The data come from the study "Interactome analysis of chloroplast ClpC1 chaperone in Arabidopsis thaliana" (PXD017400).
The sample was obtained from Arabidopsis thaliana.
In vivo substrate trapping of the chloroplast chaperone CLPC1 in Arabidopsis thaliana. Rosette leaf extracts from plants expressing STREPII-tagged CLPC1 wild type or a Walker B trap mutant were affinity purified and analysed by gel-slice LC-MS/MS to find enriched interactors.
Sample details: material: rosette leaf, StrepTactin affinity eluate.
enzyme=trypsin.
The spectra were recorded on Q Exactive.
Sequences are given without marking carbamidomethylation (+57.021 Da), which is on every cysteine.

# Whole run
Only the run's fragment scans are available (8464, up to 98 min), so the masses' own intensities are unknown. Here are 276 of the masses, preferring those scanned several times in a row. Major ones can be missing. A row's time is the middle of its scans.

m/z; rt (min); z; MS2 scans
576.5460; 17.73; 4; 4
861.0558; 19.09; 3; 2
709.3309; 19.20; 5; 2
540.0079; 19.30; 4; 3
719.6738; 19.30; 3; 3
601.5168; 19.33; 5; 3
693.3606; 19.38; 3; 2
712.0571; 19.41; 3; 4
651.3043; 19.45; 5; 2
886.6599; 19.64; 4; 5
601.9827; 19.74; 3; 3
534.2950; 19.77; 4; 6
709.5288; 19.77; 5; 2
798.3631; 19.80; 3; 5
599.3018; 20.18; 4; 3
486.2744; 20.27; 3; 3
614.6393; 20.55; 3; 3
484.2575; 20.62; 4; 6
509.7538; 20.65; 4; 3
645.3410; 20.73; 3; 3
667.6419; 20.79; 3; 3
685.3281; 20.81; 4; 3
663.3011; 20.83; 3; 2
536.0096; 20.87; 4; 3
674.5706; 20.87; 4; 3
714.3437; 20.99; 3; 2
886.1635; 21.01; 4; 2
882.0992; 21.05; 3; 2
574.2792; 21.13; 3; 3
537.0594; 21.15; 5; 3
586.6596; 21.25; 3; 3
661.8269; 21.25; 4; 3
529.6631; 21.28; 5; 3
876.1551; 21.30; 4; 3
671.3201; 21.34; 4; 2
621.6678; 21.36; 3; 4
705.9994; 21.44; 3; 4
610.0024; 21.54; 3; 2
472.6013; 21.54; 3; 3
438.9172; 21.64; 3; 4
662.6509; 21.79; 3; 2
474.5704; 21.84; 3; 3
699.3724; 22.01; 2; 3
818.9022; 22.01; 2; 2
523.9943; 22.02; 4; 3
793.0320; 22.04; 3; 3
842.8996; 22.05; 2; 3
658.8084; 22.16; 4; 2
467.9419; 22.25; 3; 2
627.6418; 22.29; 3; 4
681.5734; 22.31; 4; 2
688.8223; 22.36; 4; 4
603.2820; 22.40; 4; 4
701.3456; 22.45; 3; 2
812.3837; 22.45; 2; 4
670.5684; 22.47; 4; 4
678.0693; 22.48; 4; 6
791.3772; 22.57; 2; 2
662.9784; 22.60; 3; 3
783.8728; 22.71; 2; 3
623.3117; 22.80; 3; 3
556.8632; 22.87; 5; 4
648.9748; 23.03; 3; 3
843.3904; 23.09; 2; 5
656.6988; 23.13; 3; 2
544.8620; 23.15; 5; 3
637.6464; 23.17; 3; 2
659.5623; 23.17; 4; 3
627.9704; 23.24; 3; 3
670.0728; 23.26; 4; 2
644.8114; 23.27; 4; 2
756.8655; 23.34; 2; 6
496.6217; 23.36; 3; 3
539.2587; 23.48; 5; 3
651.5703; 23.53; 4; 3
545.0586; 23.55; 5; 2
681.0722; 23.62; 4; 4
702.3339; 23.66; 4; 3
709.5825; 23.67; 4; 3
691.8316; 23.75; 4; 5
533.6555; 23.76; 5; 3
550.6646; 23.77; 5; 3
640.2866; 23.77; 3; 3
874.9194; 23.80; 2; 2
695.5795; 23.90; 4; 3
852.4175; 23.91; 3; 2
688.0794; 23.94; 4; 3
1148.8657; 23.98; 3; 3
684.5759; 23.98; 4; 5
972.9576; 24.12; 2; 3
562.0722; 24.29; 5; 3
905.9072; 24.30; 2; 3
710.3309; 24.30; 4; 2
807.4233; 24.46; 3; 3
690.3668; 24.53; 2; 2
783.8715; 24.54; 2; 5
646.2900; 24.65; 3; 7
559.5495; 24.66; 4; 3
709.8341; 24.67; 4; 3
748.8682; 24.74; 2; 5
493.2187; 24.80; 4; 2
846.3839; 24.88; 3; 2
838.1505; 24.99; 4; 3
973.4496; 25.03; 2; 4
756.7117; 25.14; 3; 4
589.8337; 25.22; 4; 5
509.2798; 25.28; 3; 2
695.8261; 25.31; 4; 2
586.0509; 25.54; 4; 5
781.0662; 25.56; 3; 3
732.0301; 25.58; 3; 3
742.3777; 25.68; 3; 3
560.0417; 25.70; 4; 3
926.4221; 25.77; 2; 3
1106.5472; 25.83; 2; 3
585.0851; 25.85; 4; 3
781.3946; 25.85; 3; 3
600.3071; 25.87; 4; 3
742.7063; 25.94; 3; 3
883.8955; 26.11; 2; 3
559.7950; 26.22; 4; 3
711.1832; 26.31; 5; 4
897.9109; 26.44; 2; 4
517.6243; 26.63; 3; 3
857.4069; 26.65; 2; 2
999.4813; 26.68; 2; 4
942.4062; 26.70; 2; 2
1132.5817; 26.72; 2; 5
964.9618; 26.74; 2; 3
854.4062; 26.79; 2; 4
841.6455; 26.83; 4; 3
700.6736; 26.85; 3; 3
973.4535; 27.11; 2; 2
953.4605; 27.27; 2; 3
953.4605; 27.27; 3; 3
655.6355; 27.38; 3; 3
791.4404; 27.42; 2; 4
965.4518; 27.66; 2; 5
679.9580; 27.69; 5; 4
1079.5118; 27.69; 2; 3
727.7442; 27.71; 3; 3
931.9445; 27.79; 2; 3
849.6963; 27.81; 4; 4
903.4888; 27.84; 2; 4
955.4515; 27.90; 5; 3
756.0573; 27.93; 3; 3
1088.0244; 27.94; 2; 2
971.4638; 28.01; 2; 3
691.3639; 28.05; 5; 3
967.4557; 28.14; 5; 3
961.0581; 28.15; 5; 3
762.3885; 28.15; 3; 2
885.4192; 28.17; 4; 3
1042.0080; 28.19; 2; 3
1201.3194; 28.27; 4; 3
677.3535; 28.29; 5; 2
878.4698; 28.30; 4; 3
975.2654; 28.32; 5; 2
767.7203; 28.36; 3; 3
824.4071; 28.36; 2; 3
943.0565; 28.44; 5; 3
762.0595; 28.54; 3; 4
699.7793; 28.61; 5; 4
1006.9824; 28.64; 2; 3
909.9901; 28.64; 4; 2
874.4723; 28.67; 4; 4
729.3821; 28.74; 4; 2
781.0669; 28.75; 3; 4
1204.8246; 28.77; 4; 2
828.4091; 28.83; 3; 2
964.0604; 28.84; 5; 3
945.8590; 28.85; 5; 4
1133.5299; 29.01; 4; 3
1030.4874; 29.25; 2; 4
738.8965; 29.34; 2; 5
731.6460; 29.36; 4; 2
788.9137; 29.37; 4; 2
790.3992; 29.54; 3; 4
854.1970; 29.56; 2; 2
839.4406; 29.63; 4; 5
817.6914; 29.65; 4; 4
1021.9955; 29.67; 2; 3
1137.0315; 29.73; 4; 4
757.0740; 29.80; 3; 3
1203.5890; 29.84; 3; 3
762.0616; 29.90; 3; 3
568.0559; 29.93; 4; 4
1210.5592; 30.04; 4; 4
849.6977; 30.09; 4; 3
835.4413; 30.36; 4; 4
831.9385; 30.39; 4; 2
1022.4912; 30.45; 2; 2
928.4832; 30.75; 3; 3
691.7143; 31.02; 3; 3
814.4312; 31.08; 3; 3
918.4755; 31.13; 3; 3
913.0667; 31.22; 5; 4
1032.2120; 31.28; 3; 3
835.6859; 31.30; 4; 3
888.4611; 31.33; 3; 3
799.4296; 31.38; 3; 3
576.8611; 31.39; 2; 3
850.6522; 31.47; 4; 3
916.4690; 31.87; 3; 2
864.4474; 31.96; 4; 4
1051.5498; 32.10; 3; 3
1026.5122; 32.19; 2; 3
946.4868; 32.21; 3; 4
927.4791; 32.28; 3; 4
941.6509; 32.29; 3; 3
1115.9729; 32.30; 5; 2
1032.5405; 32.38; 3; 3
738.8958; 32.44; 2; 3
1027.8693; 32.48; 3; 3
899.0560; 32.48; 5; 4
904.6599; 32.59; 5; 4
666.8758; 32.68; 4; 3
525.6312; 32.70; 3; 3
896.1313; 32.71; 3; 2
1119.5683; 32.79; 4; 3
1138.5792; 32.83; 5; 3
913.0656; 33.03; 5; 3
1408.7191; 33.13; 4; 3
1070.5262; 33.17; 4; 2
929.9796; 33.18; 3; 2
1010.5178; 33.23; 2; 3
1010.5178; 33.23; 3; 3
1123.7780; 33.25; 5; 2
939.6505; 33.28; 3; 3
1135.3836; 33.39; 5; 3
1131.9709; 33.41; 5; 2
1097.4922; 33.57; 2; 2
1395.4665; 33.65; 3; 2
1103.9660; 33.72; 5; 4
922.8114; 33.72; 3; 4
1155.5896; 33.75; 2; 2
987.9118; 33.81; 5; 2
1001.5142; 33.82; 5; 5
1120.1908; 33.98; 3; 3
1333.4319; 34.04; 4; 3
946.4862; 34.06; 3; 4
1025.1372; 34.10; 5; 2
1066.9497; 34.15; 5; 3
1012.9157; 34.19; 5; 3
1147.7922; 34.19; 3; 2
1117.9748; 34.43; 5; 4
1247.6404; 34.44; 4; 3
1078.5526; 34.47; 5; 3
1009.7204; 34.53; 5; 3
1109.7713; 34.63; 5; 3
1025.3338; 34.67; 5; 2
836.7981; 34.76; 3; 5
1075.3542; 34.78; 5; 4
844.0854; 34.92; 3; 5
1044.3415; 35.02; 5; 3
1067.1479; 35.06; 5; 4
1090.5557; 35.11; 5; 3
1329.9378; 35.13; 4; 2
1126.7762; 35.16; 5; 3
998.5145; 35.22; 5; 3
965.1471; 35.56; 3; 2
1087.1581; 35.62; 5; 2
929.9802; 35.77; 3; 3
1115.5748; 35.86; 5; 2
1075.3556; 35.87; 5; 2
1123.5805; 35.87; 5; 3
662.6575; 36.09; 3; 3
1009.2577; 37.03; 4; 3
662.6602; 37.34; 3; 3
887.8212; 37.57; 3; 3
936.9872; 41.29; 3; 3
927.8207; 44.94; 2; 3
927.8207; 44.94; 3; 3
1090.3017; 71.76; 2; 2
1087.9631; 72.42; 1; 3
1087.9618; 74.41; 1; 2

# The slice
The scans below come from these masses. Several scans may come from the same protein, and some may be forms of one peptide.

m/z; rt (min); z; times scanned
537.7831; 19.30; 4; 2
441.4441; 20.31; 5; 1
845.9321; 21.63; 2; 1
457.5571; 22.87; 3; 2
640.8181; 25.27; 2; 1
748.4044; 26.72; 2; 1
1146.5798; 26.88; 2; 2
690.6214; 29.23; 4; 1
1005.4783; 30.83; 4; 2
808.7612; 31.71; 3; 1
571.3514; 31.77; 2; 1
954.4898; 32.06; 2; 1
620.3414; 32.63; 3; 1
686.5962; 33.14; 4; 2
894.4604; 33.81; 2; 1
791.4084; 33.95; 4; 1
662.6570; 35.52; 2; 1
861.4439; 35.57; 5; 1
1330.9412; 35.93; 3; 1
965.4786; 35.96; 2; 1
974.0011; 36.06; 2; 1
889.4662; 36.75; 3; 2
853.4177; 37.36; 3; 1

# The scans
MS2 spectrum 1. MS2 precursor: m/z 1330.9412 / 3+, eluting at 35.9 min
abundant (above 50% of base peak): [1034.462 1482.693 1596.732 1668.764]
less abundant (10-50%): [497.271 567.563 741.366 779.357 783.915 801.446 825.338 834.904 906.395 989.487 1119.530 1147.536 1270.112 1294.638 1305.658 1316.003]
Peptide call: LSNTVGWSATSGQVDNWVYEEANSTFIQDEEMLNR, probability 0.60
Protein: Magnesium-chelatase subunit ChlH, chloroplastic (CHLH, Q9FNB0), if the peptide is right
Fragment ions:
- 497.27: b5-H2O
- 741.37: b7-NH3
- 906.40: y7
- 1034.46: y8
- 1147.54: y9
- 1482.69: y12
- 1596.73: y13

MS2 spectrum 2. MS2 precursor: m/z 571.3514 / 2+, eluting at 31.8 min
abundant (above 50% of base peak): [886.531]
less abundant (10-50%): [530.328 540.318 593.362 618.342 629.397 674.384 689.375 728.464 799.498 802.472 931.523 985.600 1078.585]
Peptide call: GVVSAVVELLR, probability 0.99
Protein: DExH-box ATP-dependent RNA helicase DExH1 (At2g35920, F4ILR7)
Fragment ions:
- 530.33: y4
- 629.40: y5
- 728.46: y6
- 799.50: y7
- 886.53: y8
- 985.60: y9

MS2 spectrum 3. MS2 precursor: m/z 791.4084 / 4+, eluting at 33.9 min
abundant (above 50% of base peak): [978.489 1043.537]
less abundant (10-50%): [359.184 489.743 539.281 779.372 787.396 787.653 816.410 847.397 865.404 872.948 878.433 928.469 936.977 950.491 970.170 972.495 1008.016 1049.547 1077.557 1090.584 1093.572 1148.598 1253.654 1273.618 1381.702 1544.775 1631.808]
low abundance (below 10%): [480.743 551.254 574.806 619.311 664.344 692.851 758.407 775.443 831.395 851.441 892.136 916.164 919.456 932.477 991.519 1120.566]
Peptide call: LRYTDESLVAAAQLSYQYISDRFLPDK, probability 0.99
Protein: Chaperone protein ClpC1, chloroplastic (CLPC1, Q9FI56)
Fragment ions:
- 480.74: b8-H2O++
- 489.74: b8++
- 539.28: b9++
- 574.81: b10++
- 775.44: y6
- 816.41: y13++
- 847.40: b7-H2O
- 865.40: b7
- 872.95: y14++
- 928.47: y15-NH3++
- 936.98: y15++
- 950.49: a8
- 972.50: y16++
- 978.49: b8
- 1008.02: y17++
- 1043.54: y18++
- 1077.56: b9
- 1090.58: y9
- 1093.57: b19++
- 1148.60: b10
- 1253.65: y10
- 1381.70: y11
- 1544.78: y12
- 1631.81: y13

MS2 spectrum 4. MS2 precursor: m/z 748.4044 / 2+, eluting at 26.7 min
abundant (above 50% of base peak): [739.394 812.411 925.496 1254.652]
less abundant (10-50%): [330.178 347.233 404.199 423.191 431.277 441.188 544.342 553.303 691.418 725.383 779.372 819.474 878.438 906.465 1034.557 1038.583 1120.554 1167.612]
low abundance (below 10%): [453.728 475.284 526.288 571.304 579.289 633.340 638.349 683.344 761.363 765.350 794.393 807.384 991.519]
Peptide call: QLSELISSYQSLK, probability 0.99
Protein: Magnesium-chelatase subunit ChlH, chloroplastic (CHLH, Q9FNB0)
Fragment ions:
- 347.23: y3
- 475.28: y4
- 553.30: b5-H2O
- 571.30: b5
- 638.35: y5
- 725.38: y6
- 739.39: precursor-H2O++
- 794.39: y7-H2O
- 812.41: y7
- 925.50: y8
- 1038.58: y9
- 1167.61: y10
- 1254.65: y11

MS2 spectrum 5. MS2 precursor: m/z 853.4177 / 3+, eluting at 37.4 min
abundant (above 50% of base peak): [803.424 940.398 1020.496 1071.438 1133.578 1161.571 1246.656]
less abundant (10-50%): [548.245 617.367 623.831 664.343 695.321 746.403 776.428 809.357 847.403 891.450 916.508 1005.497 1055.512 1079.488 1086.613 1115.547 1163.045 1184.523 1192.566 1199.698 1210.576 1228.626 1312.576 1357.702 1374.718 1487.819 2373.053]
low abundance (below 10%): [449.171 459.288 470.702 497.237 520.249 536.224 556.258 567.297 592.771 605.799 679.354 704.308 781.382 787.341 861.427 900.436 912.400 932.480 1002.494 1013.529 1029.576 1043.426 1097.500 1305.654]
Peptide call: (fo)-AHPDVFNMMLQILEDGRLTDSK, probability 0.75
Protein: Chaperone protein ClpC1, chloroplastic (CLPC1, Q9FI56) (or a close relative), if the peptide is right
Fragment ions:
- 449.17: b4
- 470.70: b8++
- 520.25: a5
- 536.22: b9++
- 548.25: b5
- 567.30: y10++
- 592.77: b10++
- 623.83: y11++
- 679.35: y12-NH3++
- 695.32: b6
- 704.31: int(PDVFNM)
- 776.43: y7
- 809.36: b7
- 847.40: precursor-H2O+++
- 891.45: y8
- 912.40: a8
- 932.48: y16++
- 940.40: b8
- 1002.49: y9-H2O
- 1020.50: y9
- 1071.44: b9
- 1133.58: y10
- 1161.57: y20++
- 1163.05: b20++
- 1184.52: b10
- 1246.66: y11
- 1312.58: b11
- 1357.70: y12-NH3
- 1374.72: y12
- 1487.82: y13

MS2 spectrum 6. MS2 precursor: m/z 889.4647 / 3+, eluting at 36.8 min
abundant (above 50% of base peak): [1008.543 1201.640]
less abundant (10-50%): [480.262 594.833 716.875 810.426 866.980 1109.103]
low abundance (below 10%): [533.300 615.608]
Peptide call: TYGESLGQVLWMIGVRPIADTFGR, probability 0.60
Protein: Magnesium-chelatase subunit ChlH, chloroplastic (CHLH, Q9FNB0), if the peptide is right
Fragment ions:
- 480.26: y4
- 594.83: y11++
- 1008.54: y18++
- 1201.64: y22++

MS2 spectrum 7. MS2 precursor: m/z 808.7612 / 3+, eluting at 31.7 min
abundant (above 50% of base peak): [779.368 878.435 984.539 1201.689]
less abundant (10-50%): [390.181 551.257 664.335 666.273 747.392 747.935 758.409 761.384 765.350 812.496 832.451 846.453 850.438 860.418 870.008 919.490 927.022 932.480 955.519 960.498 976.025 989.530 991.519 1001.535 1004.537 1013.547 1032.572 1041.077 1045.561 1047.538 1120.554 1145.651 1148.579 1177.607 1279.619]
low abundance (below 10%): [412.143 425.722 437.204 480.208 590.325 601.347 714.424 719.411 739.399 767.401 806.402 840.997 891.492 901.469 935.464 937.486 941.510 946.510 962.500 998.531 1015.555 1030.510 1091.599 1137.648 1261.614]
Peptide call: TVDFKNTLLIMTSNVGSS(fo)VIEK, probability 0.20; alternatively TVDFKNTLLIMTSNVGS(fo)SVIEK, probability 0.20
The peaks do not settle the modification site.
Protein: Chaperone protein ClpC1, chloroplastic (CLPC1, Q9FI56) (or a close relative), if the peptide is right
Fragment ions for the leading candidate:
- 747.39: y7
- 806.40: b7
- 846.45: y8
- 891.49: a8
- 901.47: b8-H2O
- 919.49: b8
- 960.50: y9
- 1015.56: b9-NH3
- 1030.51: y10-NH3
- 1032.57: b9
- 1047.54: y10
- 1145.65: b10
- 1148.58: y11
- 1261.61: y12-H2O
- 1279.62: y12

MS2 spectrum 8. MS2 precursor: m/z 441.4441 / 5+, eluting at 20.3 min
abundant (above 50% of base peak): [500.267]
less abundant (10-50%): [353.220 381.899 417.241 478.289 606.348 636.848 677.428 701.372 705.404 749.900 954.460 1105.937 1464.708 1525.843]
Peptide call: LRHAQVPEEARELEKELR, probability 0.90
Protein: Chaperone protein ClpC1, chloroplastic (CLPC1, Q9FI56)
Fragment ions:
- 417.24: y3
- 478.29: b4
- 500.27: y12+++
- 606.35: b5
- 636.85: y10++
- 701.37: y11++
- 749.90: y12++

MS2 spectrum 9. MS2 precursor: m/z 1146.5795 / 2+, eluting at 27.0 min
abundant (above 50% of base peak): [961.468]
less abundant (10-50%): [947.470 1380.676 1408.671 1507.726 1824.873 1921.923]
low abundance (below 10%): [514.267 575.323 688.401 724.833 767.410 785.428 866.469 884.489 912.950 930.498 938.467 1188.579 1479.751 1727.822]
Peptide call: LIGSPPGYVGYT(fo)EGGQLTEAVR, probability 0.40
Protein: Chaperone protein ClpC1, chloroplastic (CLPC1, Q9FI56) (or a close relative), if the peptide is right
Fragment ions:
- 514.27: int(PPGYV)
- 575.32: y5
- 688.40: y6
- 767.41: b8-H2O
- 785.43: b8
- 866.47: b9-H2O
- 884.49: b9
- 912.95: y17++
- 930.50: y9
- 961.47: y18++
- 1188.58: y11
- 1408.67: y13
- 1507.73: y14
- 1727.82: y16
- 1824.87: y17
- 1921.92: y18

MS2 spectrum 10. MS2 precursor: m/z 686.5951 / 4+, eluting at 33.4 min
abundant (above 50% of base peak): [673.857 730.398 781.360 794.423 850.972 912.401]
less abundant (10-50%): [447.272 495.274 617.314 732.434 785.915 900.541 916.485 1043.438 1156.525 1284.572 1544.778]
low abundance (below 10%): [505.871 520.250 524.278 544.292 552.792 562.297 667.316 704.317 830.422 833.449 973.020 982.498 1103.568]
Peptide call: AHPDVFNMMLQILEDGRLTDSKGR, probability 0.99
Protein: Chaperone protein ClpC1, chloroplastic (CLPC1, Q9FI56) (or a close relative)
Fragment ions:
- 447.27: y4
- 495.27: y9++
- 520.25: b5
- 544.29: y5-H2O
- 552.79: y10++
- 562.30: y5
- 617.31: y11++
- 667.32: b6
- 673.86: y12++
- 730.40: y13++
- 781.36: b7
- 785.92: y14-NH3++
- 794.42: y14++
- 850.97: y15++
- 912.40: b8
- 916.49: y16++
- 1043.44: b9
- 1103.57: y19-H2O++
- 1156.53: b10
- 1284.57: b11

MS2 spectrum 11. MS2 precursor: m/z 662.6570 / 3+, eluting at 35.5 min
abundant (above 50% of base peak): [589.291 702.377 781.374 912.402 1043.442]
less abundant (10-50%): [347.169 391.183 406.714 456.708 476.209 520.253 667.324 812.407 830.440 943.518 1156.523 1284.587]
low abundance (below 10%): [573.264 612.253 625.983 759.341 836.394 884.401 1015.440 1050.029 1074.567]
Relative to scan 10, the neutral mass is about 757.40 Da lighter. The peaks in common include scan 10's b5, b6, b7, b8, b9, b10 and b11.
Peptide call: AHPDVFNMMLQILEDGR, probability 0.99
Protein: Chaperone protein ClpC1, chloroplastic (CLPC1, Q9FI56) (or a close relative)
Fragment ions:
- 347.17: y3
- 391.18: b7++
- 406.71: y7-H2O++
- 456.71: b8++
- 476.21: y4
- 520.25: b5
- 573.26: int(PDVFN)
- 589.29: y5
- 667.32: b6
- 702.38: y6
- 781.37: b7
- 830.44: y7
- 912.40: b8
- 943.52: y8
- 1043.44: b9
- 1074.57: y9
- 1156.52: b10
- 1284.59: b11

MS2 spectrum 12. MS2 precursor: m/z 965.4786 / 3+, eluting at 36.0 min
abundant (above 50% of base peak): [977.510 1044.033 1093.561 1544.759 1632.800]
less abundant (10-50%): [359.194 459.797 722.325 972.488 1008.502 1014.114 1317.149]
Peptide call: YTDESLVAAAQLSYQ(deam)YISDRFLPDK, probability 0.80
Protein: Chaperone protein ClpC1, chloroplastic (CLPC1, Q9FI56), if the peptide is right
Fragment ions:
- 359.19: y3
- 977.51: y8
- 1008.50: y17++
- 1044.03: y18++
- 1093.56: y19++
- 1317.15: b23++
- 1632.80: y13

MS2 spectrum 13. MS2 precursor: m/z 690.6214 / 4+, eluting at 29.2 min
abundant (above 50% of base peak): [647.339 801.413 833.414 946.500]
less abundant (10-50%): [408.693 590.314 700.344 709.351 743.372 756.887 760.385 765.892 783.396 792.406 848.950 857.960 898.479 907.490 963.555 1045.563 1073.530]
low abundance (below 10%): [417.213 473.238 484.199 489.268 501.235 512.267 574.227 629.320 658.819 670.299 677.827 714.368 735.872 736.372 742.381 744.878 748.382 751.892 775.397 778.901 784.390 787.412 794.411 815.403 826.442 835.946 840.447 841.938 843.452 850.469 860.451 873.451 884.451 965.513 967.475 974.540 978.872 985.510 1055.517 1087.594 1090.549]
Peptide call: QKLENEGKYPETIALVLWGTDNIK, probability 0.99
Protein: Magnesium-chelatase subunit ChlH, chloroplastic (CHLH, Q9FNB0)
Fragment ions:
- 408.69: y7-NH3++
- 417.21: y7++
- 473.24: b12+++
- 489.27: y4
- 590.31: y5
- 629.32: y6-H2O
- 647.34: y6
- 658.82: b11++
- 700.34: b12-H2O++
- 709.35: b12++
- 742.38: b6
- 756.89: b13-H2O++
- 765.89: b13++
- 792.41: b14-H2O++
- 801.41: b14++
- 815.40: y7-H2O
- 833.41: y7
- 848.95: b15-H2O++
- 857.96: b15++
- 898.48: b16-H2O++
- 907.49: b16++
- 946.50: y8
- 1045.56: y9
- 1073.53: b9-NH3
- 1090.55: b9

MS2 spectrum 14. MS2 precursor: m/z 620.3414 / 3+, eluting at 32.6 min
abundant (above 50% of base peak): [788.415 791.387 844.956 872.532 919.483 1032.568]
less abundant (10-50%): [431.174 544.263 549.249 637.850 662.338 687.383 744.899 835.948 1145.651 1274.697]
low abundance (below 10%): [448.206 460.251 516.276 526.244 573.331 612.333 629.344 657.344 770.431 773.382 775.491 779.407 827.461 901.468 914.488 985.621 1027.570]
Peptide call: GILSDVELLKEITDASR, probability 0.99
Protein: Magnesium-chelatase subunit ChlH, chloroplastic (CHLH, Q9FNB0)
Fragment ions:
- 431.17: int(SDVE)
- 460.25: y8++
- 573.33: y10++
- 629.34: y11-NH3++
- 637.85: y11++
- 662.34: y6
- 687.38: y12++
- 744.90: y13++
- 773.38: y7-H2O
- 779.41: y14-H2O++
- 788.42: y14++
- 791.39: y7
- 835.95: y15-H2O++
- 844.96: y15++
- 901.47: y8-H2O
- 919.48: y8
- 1032.57: y9
- 1145.65: y10
- 1274.70: y11

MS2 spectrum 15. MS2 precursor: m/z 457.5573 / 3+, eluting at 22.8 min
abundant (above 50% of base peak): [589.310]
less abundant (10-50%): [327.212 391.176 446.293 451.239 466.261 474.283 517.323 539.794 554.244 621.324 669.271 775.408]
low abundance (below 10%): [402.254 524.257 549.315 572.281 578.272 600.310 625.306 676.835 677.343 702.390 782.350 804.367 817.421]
Peptide call: RIGFDLDYDEK, probability 0.99
Protein: Chaperone protein ClpC1, chloroplastic (CLPC1, Q9FI56)
Fragment ions:
- 327.21: b3
- 391.18: y3
- 474.28: b4
- 554.24: y4
- 572.28: b5-NH3
- 589.31: b5
- 669.27: y5
- 702.39: b6
- 782.35: y6
- 817.42: b7

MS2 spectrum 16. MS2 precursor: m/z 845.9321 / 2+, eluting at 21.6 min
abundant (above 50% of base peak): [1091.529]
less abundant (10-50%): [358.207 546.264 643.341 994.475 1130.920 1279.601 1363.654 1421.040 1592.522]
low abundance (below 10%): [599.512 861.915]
Peptide call: VLAQSTPPSLACYQR, probability 0.60
Protein: Chaperone protein ClpC1, chloroplastic (CLPC1, Q9FI56), if the peptide is right
Fragment ions:
- 546.26: y9++
- 994.48: y8
- 1091.53: y9
- 1279.60: y11

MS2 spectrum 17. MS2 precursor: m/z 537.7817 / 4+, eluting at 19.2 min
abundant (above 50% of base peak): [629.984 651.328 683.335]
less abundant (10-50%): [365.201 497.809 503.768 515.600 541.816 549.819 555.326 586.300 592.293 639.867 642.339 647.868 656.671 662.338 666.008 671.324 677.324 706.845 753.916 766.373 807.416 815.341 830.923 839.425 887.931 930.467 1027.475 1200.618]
Peptide call: no confident match

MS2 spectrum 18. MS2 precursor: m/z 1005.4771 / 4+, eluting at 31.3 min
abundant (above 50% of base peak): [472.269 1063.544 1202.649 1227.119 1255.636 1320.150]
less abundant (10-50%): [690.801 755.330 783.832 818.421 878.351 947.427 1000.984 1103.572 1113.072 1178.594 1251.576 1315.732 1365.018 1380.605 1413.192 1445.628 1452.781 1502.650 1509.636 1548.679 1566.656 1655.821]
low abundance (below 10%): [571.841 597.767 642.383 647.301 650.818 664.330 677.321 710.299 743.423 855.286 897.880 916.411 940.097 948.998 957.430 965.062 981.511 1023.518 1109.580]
Peptide call: GKEM(ox)SKAESETGEEGPMVTESDIQHIVSSWTGIPVEK, probability 0.90
Protein: Chaperone protein ClpC1, chloroplastic (CLPC1, Q9FI56)
Fragment ions:
- 472.27: y4
- 597.77: b11++
- 642.38: y6
- 677.32: b6
- 690.80: b13++
- 743.42: y7
- 755.33: b14++
- 783.83: b15++
- 818.42: y22+++
- 897.88: b17++
- 947.43: b18++
- 1000.98: precursor-H2O++++
- 1063.54: y19++
- 1103.57: y10
- 1113.07: y20++
- 1178.59: y21++
- 1202.65: y11
- 1227.12: y22++
- 1255.64: y23++
- 1315.73: y12
- 1320.15: y24++
- 1380.61: b13
- 1413.19: y26++
- 1452.78: y13
- 1502.65: b15-CH4SO
- 1509.64: b14
- 1566.66: b15

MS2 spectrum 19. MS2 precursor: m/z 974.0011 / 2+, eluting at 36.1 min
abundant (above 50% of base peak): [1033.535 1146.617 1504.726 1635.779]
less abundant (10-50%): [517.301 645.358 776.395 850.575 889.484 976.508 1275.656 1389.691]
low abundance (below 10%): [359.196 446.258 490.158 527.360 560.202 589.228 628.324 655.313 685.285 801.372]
Peptide call: LVVMDNELGSLMQALEGK, probability 0.99
Protein: Magnesium-chelatase subunit ChlH, chloroplastic (CHLH, Q9FNB0)
Fragment ions:
- 446.26: y4
- 490.16: int(MDNE)
- 517.30: y5
- 628.32: y6-NH3
- 645.36: y6
- 655.31: b6-NH3
- 776.40: y7
- 801.37: b7
- 889.48: y8
- 976.51: y9
- 1033.54: y10
- 1146.62: y11
- 1275.66: y12
- 1389.69: y13
- 1504.73: y14
- 1635.78: y15

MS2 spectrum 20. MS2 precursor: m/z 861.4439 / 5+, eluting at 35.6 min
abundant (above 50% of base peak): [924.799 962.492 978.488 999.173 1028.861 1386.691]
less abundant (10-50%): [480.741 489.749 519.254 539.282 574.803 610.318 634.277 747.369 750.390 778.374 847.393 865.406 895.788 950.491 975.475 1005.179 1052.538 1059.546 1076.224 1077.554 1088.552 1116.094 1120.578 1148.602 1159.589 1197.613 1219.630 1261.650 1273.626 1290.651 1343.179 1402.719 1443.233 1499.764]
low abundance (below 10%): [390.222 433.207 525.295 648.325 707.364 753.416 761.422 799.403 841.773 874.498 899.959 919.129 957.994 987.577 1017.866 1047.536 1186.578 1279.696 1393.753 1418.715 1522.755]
Relative to scan 3, this peptide measures about 1140.58 Da heavier. Recurring here: scan 3's b7, b8, b8++, b9, b9++, b10 and b10++. Shifted by that mass, divided by the ion's charge: that scan's y13++ to 1386.69 (y24++ here), y14++ to 1443.23 (y25++ here).
Peptide call: LRYTDESLVAAAQLSYQYISDRFLPDKAIDLIDEAGSR, probability 0.99
Protein: Chaperone protein ClpC1, chloroplastic (CLPC1, Q9FI56)
Fragment ions:
- 433.21: b7++
- 480.74: b8-H2O++
- 489.75: b8++
- 519.25: y5
- 539.28: b9++
- 574.80: b10++
- 610.32: b11++
- 634.28: y6
- 747.37: y7
- 750.39: y14++
- 778.37: b6
- 847.39: b7-H2O
- 865.41: b7
- 895.79: y23+++
- 924.80: y24+++
- 950.49: a8
- 962.49: y25+++
- 975.48: y9
- 978.49: b8
- 1005.18: y26+++
- 1028.86: y27+++
- 1052.54: y28+++
- 1059.55: y19++
- 1076.22: y29+++
- 1077.55: b9
- 1088.55: y10
- 1116.09: y20++
- 1148.60: b10
- 1159.59: y11
- 1197.61: y21++
- 1219.63: b11
- 1261.65: y22++
- 1273.63: b12-NH3
- 1290.65: b12
- 1343.18: y23++
- 1386.69: y24++
- 1402.72: y13
- 1418.72: b13
- 1443.23: y25++
- 1499.76: y14

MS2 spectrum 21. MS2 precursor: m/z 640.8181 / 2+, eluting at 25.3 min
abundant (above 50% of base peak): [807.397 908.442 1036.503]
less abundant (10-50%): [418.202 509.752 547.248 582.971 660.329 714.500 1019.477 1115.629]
Peptide call: MLQTFLEAN(deam)GR, probability 0.95
Protein: Magnesium-chelatase subunit ChlH, chloroplastic (CHLH, Q9FNB0)
Fragment ions:
- 418.20: y4
- 509.75: y9-H2O++
- 547.25: y5
- 660.33: y6
- 807.40: y7
- 908.44: y8
- 1019.48: y9-NH3
- 1036.50: y9

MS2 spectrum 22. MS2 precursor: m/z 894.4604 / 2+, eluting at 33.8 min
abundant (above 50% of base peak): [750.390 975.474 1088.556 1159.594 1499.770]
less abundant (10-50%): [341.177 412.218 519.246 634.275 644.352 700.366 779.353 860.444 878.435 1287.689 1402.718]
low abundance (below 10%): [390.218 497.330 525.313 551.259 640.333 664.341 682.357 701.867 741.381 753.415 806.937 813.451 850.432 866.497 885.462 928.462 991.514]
Against scan 20, the neutral mass is about 2515.28 Da lighter. Recurring here: that scan's y5, y6, y9, y10, y11, y13, y14 and y14++.
Peptide call: (fo)-FLPDKAIDLIDEAGSR, probability 0.90
Protein: Chaperone protein ClpC1, chloroplastic (CLPC1, Q9FI56) (or a close relative)
Fragment ions:
- 412.22: int(PDKA)
- 519.25: y5
- 634.28: y6
- 640.33: int(PDKAID)
- 644.35: y12++
- 682.36: b6-H2O
- 700.37: b6
- 701.87: y13++
- 741.38: y14-H2O++
- 750.39: y14++
- 806.94: y15++
- 813.45: b7
- 860.44: y8
- 885.46: precursor-H2O++
- 928.46: b8
- 975.47: y9
- 1088.56: y10
- 1159.59: y11
- 1287.69: y12
- 1402.72: y13
- 1499.77: y14

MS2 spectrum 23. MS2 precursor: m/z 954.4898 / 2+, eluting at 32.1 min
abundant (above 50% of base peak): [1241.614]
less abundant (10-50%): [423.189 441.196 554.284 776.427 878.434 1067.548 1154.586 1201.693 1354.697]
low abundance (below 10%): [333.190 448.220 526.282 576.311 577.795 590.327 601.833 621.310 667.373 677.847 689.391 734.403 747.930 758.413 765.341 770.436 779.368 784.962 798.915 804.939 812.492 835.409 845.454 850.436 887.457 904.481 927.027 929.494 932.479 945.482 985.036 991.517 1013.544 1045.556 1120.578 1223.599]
Peptide call: (pyro)-QLSELISSYQSLKDTGR, probability 0.99
Protein: Magnesium-chelatase subunit ChlH, chloroplastic (CHLH, Q9FNB0)
Fragment ions:
- 333.19: y3
- 423.19: b4-H2O
- 441.20: b4
- 448.22: y4
- 554.28: b5
- 576.31: y5
- 577.80: y10++
- 621.31: y11++
- 667.37: b6
- 677.85: y12++
- 689.39: y6
- 734.40: y13++
- 758.41: y7-H2O
- 776.43: y7
- 798.92: y14++
- 887.46: y8-NH3
- 904.48: y8
- 945.48: precursor-H2O++
- 1067.55: y9
- 1154.59: y10
- 1223.60: y11-H2O
- 1241.61: y11
- 1354.70: y12

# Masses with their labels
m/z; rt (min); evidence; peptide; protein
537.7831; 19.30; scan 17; unassigned; -
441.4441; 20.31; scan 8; LRHAQVPEEARELEKELR; CLPC1
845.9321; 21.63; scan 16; VLAQSTPPSLACYQR (uncertain); CLPC1, if the peptide is right
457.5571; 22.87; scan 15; RIGFDLDYDEK; CLPC1
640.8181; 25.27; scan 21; MLQTFLEAN(deam)GR; CHLH
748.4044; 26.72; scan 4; QLSELISSYQSLK; CHLH
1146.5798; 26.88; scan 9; LIGSPPGYVGYT(fo)EGGQLTEAVR (only a guess); CLPC1 (or a close relative), if the peptide is right
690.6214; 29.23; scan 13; QKLENEGKYPETIALVLWGTDNIK; CHLH
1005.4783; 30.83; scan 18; GKEM(ox)SKAESETGEEGPMVTESDIQHIVSSWTGIPVEK; CLPC1
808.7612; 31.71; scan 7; TVDFKNTLLIMTSNVGSS(fo)VIEK (only a guess); CLPC1 (or a close relative), if the peptide is right
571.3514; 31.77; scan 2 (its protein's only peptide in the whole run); GVVSAVVELLR; At2g35920 (rests on one peptide)
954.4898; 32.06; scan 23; (pyro)-QLSELISSYQSLKDTGR; CHLH
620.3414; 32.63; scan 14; GILSDVELLKEITDASR; CHLH
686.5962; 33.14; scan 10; AHPDVFNMMLQILEDGRLTDSKGR; CLPC1 (or a close relative)
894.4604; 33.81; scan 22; (fo)-FLPDKAIDLIDEAGSR; CLPC1 (or a close relative)
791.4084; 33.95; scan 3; LRYTDESLVAAAQLSYQYISDRFLPDK; CLPC1
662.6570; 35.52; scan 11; AHPDVFNMMLQILEDGR; CLPC1 (or a close relative)
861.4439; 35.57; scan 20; LRYTDESLVAAAQLSYQYISDRFLPDKAIDLIDEAGSR; CLPC1
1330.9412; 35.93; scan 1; LSNTVGWSATSGQVDNWVYEEANSTFIQDEEMLNR (uncertain); CHLH, if the peptide is right
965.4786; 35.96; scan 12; YTDESLVAAAQLSYQ(deam)YISDRFLPDK (uncertain); CLPC1, if the peptide is right
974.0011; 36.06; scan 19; LVVMDNELGSLMQALEGK; CHLH
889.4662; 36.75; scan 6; TYGESLGQVLWMIGVRPIADTFGR (uncertain); CHLH, if the peptide is right
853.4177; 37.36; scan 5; (fo)-AHPDVFNMMLQILEDGRLTDSK (uncertain); CLPC1 (or a close relative), if the peptide is right

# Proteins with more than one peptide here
- Scans 3, 8, 10, 11, 15, 18, 20 and 22: 8 peptides of Chaperone protein ClpC1, chloroplastic (CLPC1, Q9FI56). These scans cover residues 458-495, 498-515, 554-590, 722-745 and 771-781 of its 929 residues. 3 of the peptides could also come from a close relative. Scans 5, 7, 9, 12 and 16 may belong here too.
- Scans 4, 13, 14, 19, 21 and 23: 6 peptides of Magnesium-chelatase subunit ChlH, chloroplastic (CHLH, Q9FNB0). These scans cover residues 738-754, 866-882, 948-965, 1016-1039 and 1342-1352 of its 1381 residues. Scans 1 and 6 may belong here too.